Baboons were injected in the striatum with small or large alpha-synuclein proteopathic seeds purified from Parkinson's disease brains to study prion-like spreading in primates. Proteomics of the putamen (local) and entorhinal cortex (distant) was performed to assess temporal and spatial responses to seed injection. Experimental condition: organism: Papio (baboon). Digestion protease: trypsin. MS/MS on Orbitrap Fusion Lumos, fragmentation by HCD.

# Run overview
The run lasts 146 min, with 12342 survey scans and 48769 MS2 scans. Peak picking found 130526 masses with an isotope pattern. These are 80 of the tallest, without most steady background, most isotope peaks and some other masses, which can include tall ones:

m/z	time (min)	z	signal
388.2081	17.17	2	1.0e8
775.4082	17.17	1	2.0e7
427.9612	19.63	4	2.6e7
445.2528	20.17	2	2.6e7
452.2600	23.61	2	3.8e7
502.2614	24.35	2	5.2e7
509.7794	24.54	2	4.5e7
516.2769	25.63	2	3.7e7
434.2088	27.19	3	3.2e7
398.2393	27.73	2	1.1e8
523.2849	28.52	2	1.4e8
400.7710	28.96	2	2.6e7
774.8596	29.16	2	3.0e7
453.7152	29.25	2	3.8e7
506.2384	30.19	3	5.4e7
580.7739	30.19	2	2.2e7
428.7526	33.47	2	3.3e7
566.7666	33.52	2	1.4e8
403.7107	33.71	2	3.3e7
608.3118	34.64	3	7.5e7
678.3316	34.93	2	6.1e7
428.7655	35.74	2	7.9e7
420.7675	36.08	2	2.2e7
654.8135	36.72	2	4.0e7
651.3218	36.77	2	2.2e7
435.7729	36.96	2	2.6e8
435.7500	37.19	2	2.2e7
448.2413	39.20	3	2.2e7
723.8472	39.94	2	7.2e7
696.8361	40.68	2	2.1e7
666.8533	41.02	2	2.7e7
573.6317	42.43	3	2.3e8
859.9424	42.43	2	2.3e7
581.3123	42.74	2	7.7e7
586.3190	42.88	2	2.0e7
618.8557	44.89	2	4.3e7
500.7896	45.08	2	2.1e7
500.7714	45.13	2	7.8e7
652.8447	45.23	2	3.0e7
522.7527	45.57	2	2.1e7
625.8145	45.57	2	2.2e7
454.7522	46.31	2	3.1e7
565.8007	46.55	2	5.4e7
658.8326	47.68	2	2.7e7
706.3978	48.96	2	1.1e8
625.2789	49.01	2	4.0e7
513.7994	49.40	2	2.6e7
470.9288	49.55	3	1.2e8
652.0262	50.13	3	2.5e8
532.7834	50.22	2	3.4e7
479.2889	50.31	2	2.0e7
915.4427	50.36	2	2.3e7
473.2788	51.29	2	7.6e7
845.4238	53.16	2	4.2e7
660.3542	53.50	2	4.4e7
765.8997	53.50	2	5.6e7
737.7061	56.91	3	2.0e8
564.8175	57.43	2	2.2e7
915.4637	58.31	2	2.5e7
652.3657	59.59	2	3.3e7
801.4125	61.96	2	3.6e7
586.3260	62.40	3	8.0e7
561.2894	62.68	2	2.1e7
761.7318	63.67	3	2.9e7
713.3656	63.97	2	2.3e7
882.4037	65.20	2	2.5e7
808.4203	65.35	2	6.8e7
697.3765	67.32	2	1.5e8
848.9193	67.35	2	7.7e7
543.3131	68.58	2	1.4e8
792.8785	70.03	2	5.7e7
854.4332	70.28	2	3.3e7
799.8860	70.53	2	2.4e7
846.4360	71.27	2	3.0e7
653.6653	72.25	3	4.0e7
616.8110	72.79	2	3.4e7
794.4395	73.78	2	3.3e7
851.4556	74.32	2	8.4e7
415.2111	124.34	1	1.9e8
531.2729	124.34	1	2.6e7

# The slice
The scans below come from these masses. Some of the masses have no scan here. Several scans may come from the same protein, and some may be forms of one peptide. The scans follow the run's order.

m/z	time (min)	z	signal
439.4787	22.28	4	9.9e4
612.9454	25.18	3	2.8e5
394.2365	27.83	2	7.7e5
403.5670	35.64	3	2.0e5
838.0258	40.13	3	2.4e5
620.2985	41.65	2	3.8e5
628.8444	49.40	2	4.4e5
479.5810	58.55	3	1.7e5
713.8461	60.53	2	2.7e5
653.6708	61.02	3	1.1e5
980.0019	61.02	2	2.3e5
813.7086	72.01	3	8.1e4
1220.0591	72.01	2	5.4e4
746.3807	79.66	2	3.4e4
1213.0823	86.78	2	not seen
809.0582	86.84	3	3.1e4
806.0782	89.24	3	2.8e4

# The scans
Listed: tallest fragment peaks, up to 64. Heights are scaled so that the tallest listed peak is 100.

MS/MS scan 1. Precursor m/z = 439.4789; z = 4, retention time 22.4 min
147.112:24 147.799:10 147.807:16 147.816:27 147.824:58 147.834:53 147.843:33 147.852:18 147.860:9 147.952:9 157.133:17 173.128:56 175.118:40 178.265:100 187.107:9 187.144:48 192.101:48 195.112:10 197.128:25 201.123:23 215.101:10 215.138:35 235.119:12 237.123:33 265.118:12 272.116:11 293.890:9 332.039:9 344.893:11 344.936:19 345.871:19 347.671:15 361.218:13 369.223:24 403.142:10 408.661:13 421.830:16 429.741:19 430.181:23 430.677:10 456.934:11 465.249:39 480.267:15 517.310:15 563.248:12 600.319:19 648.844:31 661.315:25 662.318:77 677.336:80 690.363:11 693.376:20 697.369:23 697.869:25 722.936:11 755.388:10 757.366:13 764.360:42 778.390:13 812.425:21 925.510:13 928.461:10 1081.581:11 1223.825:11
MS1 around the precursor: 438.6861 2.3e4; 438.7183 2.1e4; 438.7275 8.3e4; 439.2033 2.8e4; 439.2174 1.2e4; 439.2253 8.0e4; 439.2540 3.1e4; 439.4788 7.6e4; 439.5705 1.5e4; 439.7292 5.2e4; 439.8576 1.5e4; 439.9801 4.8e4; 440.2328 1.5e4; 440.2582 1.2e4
Fragment annotation: 465.249 is y12+++, 237.123 is a2, 648.844 is y11++, 697.869 is y12++ isotope, 369.223 is y3, 697.369 is y12++, 812.425 is y7, 600.319 is y10++, 925.510 is y8, 265.118 is b2
Candidate peptides:
* YTPPPHHIGKEEPRP: 0.90
Source protein: NADH dehydrogenase [ubiquinone] iron-sulfur protein 5 (A0A2I3LHV3, Papio anubis)

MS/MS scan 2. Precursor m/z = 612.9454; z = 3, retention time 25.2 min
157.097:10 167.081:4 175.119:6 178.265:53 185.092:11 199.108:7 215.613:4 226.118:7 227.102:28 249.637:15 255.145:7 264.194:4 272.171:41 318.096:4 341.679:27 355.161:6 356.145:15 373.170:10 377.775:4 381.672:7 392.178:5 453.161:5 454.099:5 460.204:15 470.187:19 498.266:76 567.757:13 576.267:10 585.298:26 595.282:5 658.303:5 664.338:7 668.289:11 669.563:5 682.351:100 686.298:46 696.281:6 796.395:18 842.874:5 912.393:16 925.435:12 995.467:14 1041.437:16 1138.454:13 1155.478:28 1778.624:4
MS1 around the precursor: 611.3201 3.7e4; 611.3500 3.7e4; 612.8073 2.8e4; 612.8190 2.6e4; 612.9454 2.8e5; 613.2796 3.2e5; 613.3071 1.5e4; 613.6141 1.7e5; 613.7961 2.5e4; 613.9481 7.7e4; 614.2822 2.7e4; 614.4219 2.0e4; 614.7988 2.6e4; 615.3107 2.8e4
Fragment annotation: 682.351 is y6, 498.266 is y4, 686.298 is b6, 272.171 is y2, 1155.478 is b10, 227.102 is b2-NH3, 341.679 is y6++, 585.298 is y5, 470.187 is int(PEEN), 796.395 is y7, 912.393 is b8, 1041.437 is b9, 356.145 is b3-NH3, 460.204 is b4, 249.637 is y4++, 567.757 is y10-NH3++, 1138.454 is b10-NH3, 925.435 is y8, 185.092 is int(SP), 668.289 is b6-H2O, 157.097 is int(SP-CO), 576.267 is y10++, 373.170 is b3, 664.338 is y6-H2O, 255.145 is y2-NH3, 226.118 is b2-H2O, 175.119 is y1, 355.161 is b3-H2O, 696.281 is int(PEPEEN), 658.303 is a6, 392.178 is b7++, 167.081 is int(SP-H2O)
Candidate peptides:
* DKESPEPEENPSPEPR: 0.99
Source protein: Hepatic and glial cell adhesion molecule (HEPACAM, A0A096MPM8, Papio anubis)

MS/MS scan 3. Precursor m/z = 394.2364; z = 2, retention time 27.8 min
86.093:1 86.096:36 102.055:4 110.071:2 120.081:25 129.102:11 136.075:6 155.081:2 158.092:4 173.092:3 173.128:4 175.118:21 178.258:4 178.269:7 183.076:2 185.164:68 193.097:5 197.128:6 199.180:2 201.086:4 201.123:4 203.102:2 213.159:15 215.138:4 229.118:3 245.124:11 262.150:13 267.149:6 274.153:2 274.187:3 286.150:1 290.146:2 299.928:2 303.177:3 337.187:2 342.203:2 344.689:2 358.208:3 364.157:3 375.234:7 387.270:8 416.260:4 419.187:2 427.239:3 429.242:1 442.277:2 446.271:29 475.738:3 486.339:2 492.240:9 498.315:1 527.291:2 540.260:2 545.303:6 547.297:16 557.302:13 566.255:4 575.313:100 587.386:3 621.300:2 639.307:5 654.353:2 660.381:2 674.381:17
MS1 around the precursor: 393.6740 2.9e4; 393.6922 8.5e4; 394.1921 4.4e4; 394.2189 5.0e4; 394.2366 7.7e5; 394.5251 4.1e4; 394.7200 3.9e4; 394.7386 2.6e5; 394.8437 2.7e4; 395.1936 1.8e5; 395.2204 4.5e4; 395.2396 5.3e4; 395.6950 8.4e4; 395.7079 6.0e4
Fragment annotation: 575.313 is y5, 185.164 is a2, 86.096 is immonium L/I, 446.271 is y4, 175.118 is y1, 674.381 is y6, 213.159 is b2, 262.150 is y2, 557.302 is y5-H2O, 245.124 is y2-NH3, 375.234 is y3, 201.123 is int(IS), 102.055 is immonium E, 158.092 is y1-NH3, 201.086 is int(EA), 173.128 is int(IS-CO), 173.092 is int(EA-CO), 229.118 is int(VE), 358.208 is y3-NH3, 342.203 is b3, 183.076 is int(EA-H2O), 429.242 is y4-NH3
Candidate peptides:
* LVEAISR: 0.99
Source protein: Cytoplasmic dynein 1 heavy chain 1 (DYNC1H1, A0A2I3M4W4, Papio anubis)

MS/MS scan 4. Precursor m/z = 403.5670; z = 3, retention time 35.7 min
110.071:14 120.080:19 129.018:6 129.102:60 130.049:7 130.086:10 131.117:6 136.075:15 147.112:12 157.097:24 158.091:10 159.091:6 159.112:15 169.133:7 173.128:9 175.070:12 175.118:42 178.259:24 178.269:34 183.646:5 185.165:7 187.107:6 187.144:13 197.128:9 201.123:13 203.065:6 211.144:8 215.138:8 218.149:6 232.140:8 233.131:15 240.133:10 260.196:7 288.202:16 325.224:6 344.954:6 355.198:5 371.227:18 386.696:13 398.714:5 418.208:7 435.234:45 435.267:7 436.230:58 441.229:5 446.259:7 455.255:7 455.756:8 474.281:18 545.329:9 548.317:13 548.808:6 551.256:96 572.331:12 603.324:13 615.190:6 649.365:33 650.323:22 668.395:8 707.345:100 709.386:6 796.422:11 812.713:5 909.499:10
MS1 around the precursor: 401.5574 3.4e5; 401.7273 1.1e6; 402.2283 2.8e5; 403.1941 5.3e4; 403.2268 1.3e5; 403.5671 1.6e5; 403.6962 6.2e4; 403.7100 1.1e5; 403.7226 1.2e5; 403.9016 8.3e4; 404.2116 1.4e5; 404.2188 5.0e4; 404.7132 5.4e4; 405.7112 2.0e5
Fragment annotation: 175.118 is y1, 120.080 is immonium F, 288.202 is y2, 110.071 is immonium H, 201.123 is b2, 572.331 is y4, 796.422 is y6, 158.091 is y1-NH3, 909.499 is y7, 173.128 is a2, 435.267 is y3, 455.255 is y7++, 709.386 is y5, 398.714 is y6++, 355.198 is y5++
Candidate peptides:
* LSVLSHHFIR: 0.99
Source protein: GPI inositol-deacylase (PGAP1, A0A096N4H9, Papio anubis)

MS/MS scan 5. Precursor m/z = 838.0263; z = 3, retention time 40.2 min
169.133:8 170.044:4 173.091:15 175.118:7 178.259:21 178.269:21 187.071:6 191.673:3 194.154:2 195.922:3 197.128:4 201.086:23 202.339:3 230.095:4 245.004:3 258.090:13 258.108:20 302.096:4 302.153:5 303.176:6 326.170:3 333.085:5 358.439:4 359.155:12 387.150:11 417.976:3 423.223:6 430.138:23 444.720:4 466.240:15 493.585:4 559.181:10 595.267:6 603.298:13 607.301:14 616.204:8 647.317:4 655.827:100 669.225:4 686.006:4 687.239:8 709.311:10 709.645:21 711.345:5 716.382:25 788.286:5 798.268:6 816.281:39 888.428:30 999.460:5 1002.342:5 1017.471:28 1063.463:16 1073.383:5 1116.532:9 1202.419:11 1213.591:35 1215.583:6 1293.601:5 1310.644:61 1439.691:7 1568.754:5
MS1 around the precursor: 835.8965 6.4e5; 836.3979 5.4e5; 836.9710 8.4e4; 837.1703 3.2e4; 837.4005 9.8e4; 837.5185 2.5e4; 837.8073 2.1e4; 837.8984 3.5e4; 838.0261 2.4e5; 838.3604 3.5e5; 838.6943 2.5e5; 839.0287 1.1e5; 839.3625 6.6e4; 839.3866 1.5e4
Fragment annotation: 655.827 is y11++, 1310.644 is y11, 816.281 is b8, 1213.591 is y10, 888.428 is y7, 1017.471 is y8, 716.382 is y5, 201.086 is b2, 430.138 is int(PC(+57.02)GD), 258.108 is b3, 1063.463 is y19++, 173.091 is a2, 466.240 is y3, 607.301 is y10++, 258.090 is int(PC(+57.02)), 603.298 is y4, 359.155 is a4, 1202.419 is b12, 387.150 is b4, 559.181 is int(PC(+57.02)GDE), 1116.532 is y9, 169.133 is int(PV-CO), 616.204 is int(PC(+57.02)GDEG), 175.118 is y1, 1439.691 is y12, 187.071 is int(EG), 798.268 is b8-H2O, 595.267 is int(PPVEGD), 303.176 is y2, 423.223 is int(EPPV), 788.286 is a8, 302.153 is y4++, 333.085 is int(C(+57.02)GD), 1002.342 is b10, 1073.383 is b11, 711.345 is y12-H2O++, 999.460 is y8-H2O, 230.095 is int(PC(+57.02)-CO), 197.128 is int(PV), 647.317 is y11-NH3++, 444.720 is y7++, 302.096 is int(GDE), 326.170 is int(PVE)
Candidate peptides:
* AEGEPC(+57.02)GDEGAEPPVEGDIHYQR: 0.99
Source protein: Vesicular inhibitory amino acid transporter (SLC32A1, A0A8I5N7P4, Papio anubis)

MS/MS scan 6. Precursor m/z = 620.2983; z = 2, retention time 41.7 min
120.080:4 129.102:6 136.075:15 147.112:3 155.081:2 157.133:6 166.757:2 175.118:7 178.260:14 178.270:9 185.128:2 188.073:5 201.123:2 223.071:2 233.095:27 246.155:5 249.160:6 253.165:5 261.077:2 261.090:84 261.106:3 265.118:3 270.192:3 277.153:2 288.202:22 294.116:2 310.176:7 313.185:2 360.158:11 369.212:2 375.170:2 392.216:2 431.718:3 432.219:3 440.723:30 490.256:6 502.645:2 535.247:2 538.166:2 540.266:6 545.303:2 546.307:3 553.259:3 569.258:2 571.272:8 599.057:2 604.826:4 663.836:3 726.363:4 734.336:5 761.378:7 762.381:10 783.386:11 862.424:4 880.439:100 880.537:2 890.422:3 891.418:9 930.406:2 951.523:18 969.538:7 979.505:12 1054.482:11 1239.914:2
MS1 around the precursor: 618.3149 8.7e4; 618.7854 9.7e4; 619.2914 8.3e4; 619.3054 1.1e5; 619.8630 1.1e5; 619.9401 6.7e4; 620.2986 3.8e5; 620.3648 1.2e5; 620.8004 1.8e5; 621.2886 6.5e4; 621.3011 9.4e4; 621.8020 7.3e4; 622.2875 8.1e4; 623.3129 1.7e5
Fragment annotation: 880.439 is y8, 261.090 is b2, 440.723 is y8++, 233.095 is a2, 136.075 is immonium Y, 979.505 is y9, 783.386 is y7, 360.158 is b3, 571.272 is int(PGSVTE), 310.176 is y2, 490.256 is y9++, 129.102 is y1-H2O, 540.266 is y4, 862.424 is y8-H2O, 726.363 is y6, 147.112 is y1, 431.718 is y8-H2O++, 201.123 is int(VT), 155.081 is int(PG)
Candidate peptides:
* MEVPGSVTEYK: 0.99
Source protein: Mannose-6-phosphate isomerase (MPI, A0A096NMS2, Papio anubis)
Probable co-eluting peptide: ALYESELADAR (2+), giving 175.118 is y1, 185.128 is b2, 246.155 is y2, 432.219 is y4, 545.303 is y5, 761.378 is y7, 890.422 is y8

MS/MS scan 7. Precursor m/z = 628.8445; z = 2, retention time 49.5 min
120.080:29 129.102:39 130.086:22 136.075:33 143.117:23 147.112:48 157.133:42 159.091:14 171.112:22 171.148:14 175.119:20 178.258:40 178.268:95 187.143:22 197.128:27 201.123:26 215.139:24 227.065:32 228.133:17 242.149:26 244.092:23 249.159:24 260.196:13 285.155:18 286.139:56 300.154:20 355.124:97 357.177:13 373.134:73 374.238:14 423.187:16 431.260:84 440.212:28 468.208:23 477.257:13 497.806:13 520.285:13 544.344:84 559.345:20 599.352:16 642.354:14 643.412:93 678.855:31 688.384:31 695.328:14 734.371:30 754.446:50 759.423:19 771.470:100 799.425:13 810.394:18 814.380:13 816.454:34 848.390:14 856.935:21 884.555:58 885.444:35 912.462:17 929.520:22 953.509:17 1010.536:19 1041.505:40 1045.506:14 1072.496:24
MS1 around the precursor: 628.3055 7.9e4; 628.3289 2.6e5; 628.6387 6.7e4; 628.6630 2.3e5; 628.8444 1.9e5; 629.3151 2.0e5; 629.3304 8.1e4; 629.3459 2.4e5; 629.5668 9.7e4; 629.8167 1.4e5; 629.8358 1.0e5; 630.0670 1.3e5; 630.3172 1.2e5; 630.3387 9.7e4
Fragment annotation: 771.470 is y7, 355.124 is b3-H2O, 643.412 is y6, 431.260 is y4, 544.344 is y5, 373.134 is b3, 884.555 is y8, 754.446 is y7-NH3, 147.112 is y1, 129.102 is y1-H2O, 227.065 is b2-H2O, 468.208 is b4-H2O, 130.086 is y1-NH3, 285.155 is int(IGN), 374.238 is y3, 695.328 is b6-H2O, 260.196 is y2, 357.177 is int(DQI)
Candidate peptides:
* EDQIQVIGNLK: 0.99
Source protein: Talin 2 (A0A096NM98, Papio anubis)
Probable co-eluting peptide: IGDLQAFQGHGSGNLAGLK (3+), giving 171.112 is b2, 286.139 is b3, 816.454 is y9, 953.509 is y10, 1010.536 is y11

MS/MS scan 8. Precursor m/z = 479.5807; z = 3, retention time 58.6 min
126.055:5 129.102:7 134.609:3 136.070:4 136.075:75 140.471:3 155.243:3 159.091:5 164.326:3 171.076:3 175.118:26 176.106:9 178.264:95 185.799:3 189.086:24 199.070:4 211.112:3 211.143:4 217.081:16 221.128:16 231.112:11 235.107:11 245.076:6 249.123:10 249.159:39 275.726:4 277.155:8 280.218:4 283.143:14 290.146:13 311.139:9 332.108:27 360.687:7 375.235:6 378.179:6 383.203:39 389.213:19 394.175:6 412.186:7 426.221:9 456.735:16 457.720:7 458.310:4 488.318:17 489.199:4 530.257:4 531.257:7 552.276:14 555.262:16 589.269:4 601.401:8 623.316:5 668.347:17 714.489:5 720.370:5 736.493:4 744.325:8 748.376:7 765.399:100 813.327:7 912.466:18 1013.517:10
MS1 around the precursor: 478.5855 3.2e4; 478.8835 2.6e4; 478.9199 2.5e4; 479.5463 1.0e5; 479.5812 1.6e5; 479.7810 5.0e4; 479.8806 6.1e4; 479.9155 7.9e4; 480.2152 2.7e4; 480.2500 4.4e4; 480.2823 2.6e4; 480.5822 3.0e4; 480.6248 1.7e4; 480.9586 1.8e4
Fragment annotation: 765.399 is y6, 136.075 is immonium Y, 249.159 is a2, 383.203 is y6++, 175.118 is y1, 912.466 is y7, 668.347 is y5, 221.128 is int(FT-CO), 555.262 is y4, 456.735 is y7++, 283.143 is int(YF-CO), 231.112 is int(FT-H2O), 249.123 is int(FT), 1013.517 is y8, 426.221 is y3, 311.139 is int(YF), 277.155 is b2, 412.186 is int(YFT), 748.376 is y6-NH3, 394.175 is int(YFT-H2O), 211.143 is int(PL)
Candidate peptides:
* IYFTFPLENHR: 0.99
Source protein: GPI inositol-deacylase (PGAP1, A0A096N4H9, Papio anubis)

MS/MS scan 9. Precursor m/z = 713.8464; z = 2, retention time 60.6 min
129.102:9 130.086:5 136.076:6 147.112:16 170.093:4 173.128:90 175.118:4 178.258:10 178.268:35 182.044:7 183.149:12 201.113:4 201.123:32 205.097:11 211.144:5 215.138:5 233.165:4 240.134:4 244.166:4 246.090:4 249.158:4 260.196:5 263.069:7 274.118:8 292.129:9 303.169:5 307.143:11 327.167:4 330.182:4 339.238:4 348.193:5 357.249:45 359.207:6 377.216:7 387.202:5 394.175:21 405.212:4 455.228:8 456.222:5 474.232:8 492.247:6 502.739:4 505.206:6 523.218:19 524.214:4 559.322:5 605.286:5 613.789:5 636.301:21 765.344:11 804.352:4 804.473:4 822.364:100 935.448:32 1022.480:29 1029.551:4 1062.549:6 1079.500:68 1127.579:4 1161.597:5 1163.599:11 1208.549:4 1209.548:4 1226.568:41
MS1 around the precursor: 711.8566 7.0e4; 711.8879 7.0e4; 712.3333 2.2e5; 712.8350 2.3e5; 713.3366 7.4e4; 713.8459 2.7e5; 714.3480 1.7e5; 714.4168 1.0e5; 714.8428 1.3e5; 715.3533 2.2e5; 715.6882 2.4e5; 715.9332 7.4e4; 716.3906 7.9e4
Fragment annotation: 822.364 is y7, 173.128 is a2, 1079.500 is y10, 1226.568 is y11, 201.123 is b2, 935.448 is y8, 1022.480 is y9, 394.175 is y3, 636.301 is y5, 523.218 is y4, 147.112 is y1, 205.097 is int(FG), 307.143 is y2, 765.344 is y6, 292.129 is int(FGS), 129.102 is y1-H2O, 274.118 is int(FGS-H2O), 474.232 is b5-H2O, 377.216 is a4, 492.247 is b5, 505.206 is y4-H2O, 613.789 is y11++, 130.086 is y1-NH3, 348.193 is b3, 387.202 is b4-H2O, 1209.548 is y11-NH3, 405.212 is b4, 502.739 is y9-H2O++, 1208.549 is y11-H2O, 804.352 is y7-H2O, 330.182 is b3-H2O
Candidate peptides:
* SLFGSIGEIESC(+57.02)K: 0.99
Source protein: ELAV-like protein (ELAVL4, A0A2I3M0H0, Papio anubis)

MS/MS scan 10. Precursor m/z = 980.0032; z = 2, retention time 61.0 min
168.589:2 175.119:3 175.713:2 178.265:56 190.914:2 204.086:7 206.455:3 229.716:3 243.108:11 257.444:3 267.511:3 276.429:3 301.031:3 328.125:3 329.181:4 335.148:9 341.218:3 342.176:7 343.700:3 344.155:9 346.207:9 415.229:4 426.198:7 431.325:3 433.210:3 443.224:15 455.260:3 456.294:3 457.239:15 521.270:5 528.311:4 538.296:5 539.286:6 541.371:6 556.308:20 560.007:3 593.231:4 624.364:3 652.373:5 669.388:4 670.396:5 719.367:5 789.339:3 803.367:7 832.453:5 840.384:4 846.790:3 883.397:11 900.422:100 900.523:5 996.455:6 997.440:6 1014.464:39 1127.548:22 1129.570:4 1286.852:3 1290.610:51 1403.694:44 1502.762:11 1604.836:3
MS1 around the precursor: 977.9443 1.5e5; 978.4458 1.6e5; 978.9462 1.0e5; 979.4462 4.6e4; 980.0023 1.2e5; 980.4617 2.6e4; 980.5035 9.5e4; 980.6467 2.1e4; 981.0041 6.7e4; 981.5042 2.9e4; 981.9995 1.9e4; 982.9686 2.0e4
Fragment annotation: 900.422 is y7, 1290.610 is y10, 1403.694 is y11, 1014.464 is y8, 1127.548 is y9, 556.308 is b5, 457.239 is b4, 443.224 is int(TNQV), 243.108 is int(NQ), 1502.762 is y12, 883.397 is y7-NH3, 344.155 is int(TNQ), 335.148 is y2, 803.367 is y6, 342.176 is int(NQV), 996.455 is y8-H2O, 997.440 is y8-NH3, 539.286 is b5-NH3, 538.296 is b5-H2O, 832.453 is b7, 528.311 is a5, 669.388 is b6, 329.181 is b3, 593.231 is y4, 175.119 is y1, 455.260 is int(NQVI), 341.218 is int(QVI)
Candidate peptides:
* ITNQVIYLNPPIEEC(+57.02)R: 0.99
Source protein: Cytoplasmic dynein 1 heavy chain 1 (DYNC1H1, A0A2I3M4W4, Papio anubis)

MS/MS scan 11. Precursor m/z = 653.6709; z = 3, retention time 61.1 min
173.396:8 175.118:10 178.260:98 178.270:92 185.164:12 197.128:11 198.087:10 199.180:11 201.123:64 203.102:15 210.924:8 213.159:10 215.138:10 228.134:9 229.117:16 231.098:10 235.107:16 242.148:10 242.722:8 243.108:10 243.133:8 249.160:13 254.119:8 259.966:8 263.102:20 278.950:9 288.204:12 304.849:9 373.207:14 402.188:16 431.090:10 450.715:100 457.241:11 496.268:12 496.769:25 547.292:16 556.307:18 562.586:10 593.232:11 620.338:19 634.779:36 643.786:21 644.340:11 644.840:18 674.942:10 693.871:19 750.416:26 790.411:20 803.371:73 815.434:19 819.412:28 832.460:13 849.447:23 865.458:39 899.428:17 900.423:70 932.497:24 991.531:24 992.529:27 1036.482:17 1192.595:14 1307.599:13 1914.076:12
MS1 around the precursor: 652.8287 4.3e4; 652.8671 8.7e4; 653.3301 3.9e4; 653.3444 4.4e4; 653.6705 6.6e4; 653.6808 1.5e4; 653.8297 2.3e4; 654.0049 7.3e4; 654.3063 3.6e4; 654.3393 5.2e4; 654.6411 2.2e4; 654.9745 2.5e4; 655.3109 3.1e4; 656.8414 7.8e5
Same neutral mass as scan 10, at another charge and at about the same time. Shared peaks include scan 10's b4, b5, b7, y1, y4, y6 and y7.
Fragment annotation: 450.715 is y7++, 803.371 is y6, 900.423 is y7, 815.434 is b7-NH3, 556.307 is b5, 402.188 is y6++, 832.460 is b7, 593.232 is y4, 197.128 is b2-H2O, 457.241 is b4, 215.138 is b2, 175.118 is y1
Candidate peptides:
* ITNQVIYLNPPIEEC(+57.02)R: 0.99
Source protein: Cytoplasmic dynein 1 heavy chain 1 (DYNC1H1, A0A2I3M4W4, Papio anubis)

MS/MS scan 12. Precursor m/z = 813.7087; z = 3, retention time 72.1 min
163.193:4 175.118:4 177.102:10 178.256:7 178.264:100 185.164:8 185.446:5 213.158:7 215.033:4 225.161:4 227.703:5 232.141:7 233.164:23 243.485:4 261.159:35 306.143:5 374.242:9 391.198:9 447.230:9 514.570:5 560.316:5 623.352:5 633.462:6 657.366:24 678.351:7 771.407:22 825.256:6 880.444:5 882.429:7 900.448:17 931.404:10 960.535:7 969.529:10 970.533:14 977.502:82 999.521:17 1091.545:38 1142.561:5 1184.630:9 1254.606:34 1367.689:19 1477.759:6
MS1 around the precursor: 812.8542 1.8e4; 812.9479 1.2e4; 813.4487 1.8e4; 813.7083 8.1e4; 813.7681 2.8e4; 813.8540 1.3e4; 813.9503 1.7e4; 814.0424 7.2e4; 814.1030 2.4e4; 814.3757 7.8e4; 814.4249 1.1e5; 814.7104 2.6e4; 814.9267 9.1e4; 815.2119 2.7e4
Fragment annotation: 657.366 is y6, 771.407 is y7, 900.448 is y8, 999.521 is y9, 931.404 is b8, 447.230 is y4, 185.164 is a2, 213.158 is b2, 232.141 is y2, 560.316 is y5, 175.118 is y1
Candidate peptides:
* VLMEDDDLYSC(+57.02)VVENPISQGR: 0.99
Source protein: Hepatic and glial cell adhesion molecule (HEPACAM, A0A096MPM8, Papio anubis)
Probable co-eluting peptide: LFIYNPTTGEFLGR (2+), giving 261.159 is b2, 374.242 is b3, 678.351 is y6, 880.444 is y8, 977.502 is y9, 1091.545 is y10, 1254.606 is y11, 1367.689 is y12

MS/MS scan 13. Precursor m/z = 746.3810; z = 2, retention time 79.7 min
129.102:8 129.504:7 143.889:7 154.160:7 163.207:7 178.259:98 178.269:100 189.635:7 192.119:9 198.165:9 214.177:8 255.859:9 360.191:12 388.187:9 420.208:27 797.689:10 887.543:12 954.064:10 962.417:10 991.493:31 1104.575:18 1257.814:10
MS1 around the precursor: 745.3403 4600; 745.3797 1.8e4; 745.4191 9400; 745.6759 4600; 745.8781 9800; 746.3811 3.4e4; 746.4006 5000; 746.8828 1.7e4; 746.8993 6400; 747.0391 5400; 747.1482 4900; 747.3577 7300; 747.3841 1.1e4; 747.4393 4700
Fragment annotation: 991.493 is y9, 420.208 is y4, 1104.575 is y10, 360.191 is a3, 388.187 is b3, 129.102 is y1-H2O
Candidate peptides:
* (-17.03)-QYIISEELISEGK: 0.90
Source protein: ADP-sugar pyrophosphatase (NUDT5, A0A2I3MIS0, Papio anubis)

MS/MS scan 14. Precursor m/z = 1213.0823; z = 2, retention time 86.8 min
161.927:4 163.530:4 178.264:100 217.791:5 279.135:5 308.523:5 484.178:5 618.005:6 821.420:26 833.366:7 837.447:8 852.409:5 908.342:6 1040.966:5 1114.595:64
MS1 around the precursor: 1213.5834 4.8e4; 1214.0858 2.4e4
Fragment annotation: 1114.595 is y10, 821.420 is y7, 833.366 is b7
Candidate peptides:
* SQEDPYLSIYDPPVPDFAIMK: 0.60
Source protein: Mannose-6-phosphate isomerase (MPI, A0A096NMS2, Papio anubis), if the peptide is right

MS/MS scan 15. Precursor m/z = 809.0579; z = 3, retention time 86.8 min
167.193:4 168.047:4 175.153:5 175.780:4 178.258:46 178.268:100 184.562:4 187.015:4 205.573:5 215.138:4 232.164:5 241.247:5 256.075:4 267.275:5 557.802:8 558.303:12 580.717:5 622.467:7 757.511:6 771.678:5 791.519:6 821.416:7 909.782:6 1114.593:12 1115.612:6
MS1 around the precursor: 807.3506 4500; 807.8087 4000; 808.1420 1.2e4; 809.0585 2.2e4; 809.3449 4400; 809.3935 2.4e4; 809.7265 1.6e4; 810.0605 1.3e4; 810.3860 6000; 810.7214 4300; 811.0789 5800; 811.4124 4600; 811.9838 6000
Fragment annotation: 1114.593 is y10, 557.802 is y10++, 821.416 is y7
Candidate peptides:
* SQEDPYLSIYDPPVPDFAIMK: 0.60
Source protein: Mannose-6-phosphate isomerase (MPI, A0A096NMS2, Papio anubis), if the peptide is right

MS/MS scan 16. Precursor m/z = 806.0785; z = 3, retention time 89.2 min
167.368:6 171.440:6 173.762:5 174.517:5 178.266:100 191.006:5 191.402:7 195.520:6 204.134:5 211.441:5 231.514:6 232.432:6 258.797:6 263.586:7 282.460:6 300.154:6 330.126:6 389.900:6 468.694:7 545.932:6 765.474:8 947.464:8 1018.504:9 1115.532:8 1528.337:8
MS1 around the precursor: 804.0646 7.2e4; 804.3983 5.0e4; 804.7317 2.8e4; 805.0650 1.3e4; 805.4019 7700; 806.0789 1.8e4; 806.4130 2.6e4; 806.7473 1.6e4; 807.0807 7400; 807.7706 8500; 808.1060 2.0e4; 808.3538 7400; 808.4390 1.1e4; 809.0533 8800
Fragment annotation: 1018.504 is y10, 1115.532 is b11, 947.464 is y9, 204.134 is y2
Candidate peptides:
* GPELAAQPSTYLAVAEELADVSGK: 0.60
Source protein: NADP-retinol dehydrogenase (RDH13, A0A0A0MWI0, Papio anubis), if the peptide is right

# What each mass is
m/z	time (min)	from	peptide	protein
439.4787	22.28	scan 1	YTPPPHHIGKEEPRP	NADH dehydrogenase [ubiquinone] iron-sulfur protein 5 (A0A2I3LHV3)
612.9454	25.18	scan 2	DKESPEPEENPSPEPR	HEPACAM
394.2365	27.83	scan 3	LVEAISR	DYNC1H1
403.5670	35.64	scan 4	LSVLSHHFIR	PGAP1
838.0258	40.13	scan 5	AEGEPC(+57.02)GDEGAEPPVEGDIHYQR	SLC32A1
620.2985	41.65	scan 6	MEVPGSVTEYK	MPI
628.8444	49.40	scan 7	EDQIQVIGNLK	Talin 2 (A0A096NM98)
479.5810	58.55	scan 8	IYFTFPLENHR	PGAP1
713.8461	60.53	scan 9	SLFGSIGEIESC(+57.02)K	ELAVL4
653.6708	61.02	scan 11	ITNQVIYLNPPIEEC(+57.02)R	DYNC1H1
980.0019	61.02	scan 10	ITNQVIYLNPPIEEC(+57.02)R	DYNC1H1
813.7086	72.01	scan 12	VLMEDDDLYSC(+57.02)VVENPISQGR	HEPACAM
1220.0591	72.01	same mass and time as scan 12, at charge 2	VLMEDDDLYSC(+57.02)VVENPISQGR	HEPACAM
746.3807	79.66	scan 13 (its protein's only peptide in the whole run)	(-17.03)-QYIISEELISEGK	NUDT5 (rests on one peptide)
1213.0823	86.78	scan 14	SQEDPYLSIYDPPVPDFAIMK (uncertain)	MPI, if the peptide is right
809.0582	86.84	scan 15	SQEDPYLSIYDPPVPDFAIMK (uncertain)	MPI, if the peptide is right
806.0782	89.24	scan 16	GPELAAQPSTYLAVAEELADVSGK (uncertain)	RDH13, if the peptide is right

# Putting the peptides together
- Scans 2 and 12: 2 peptides of Hepatic and glial cell adhesion molecule (HEPACAM, A0A096MPM8, Papio anubis). These scans cover residues 207-227 and 315-330 of its 416 residues.
- Scans 3, 10 and 11: 2 peptides of Cytoplasmic dynein 1 heavy chain 1 (DYNC1H1, A0A2I3M4W4, Papio anubis). These scans cover residues 380-386 and 964-979 of its 4646 residues.
- Scans 4 and 8: 2 peptides of GPI inositol-deacylase (PGAP1, A0A096N4H9, Papio anubis). These scans cover residues 318-327 and 368-378 of its 922 residues.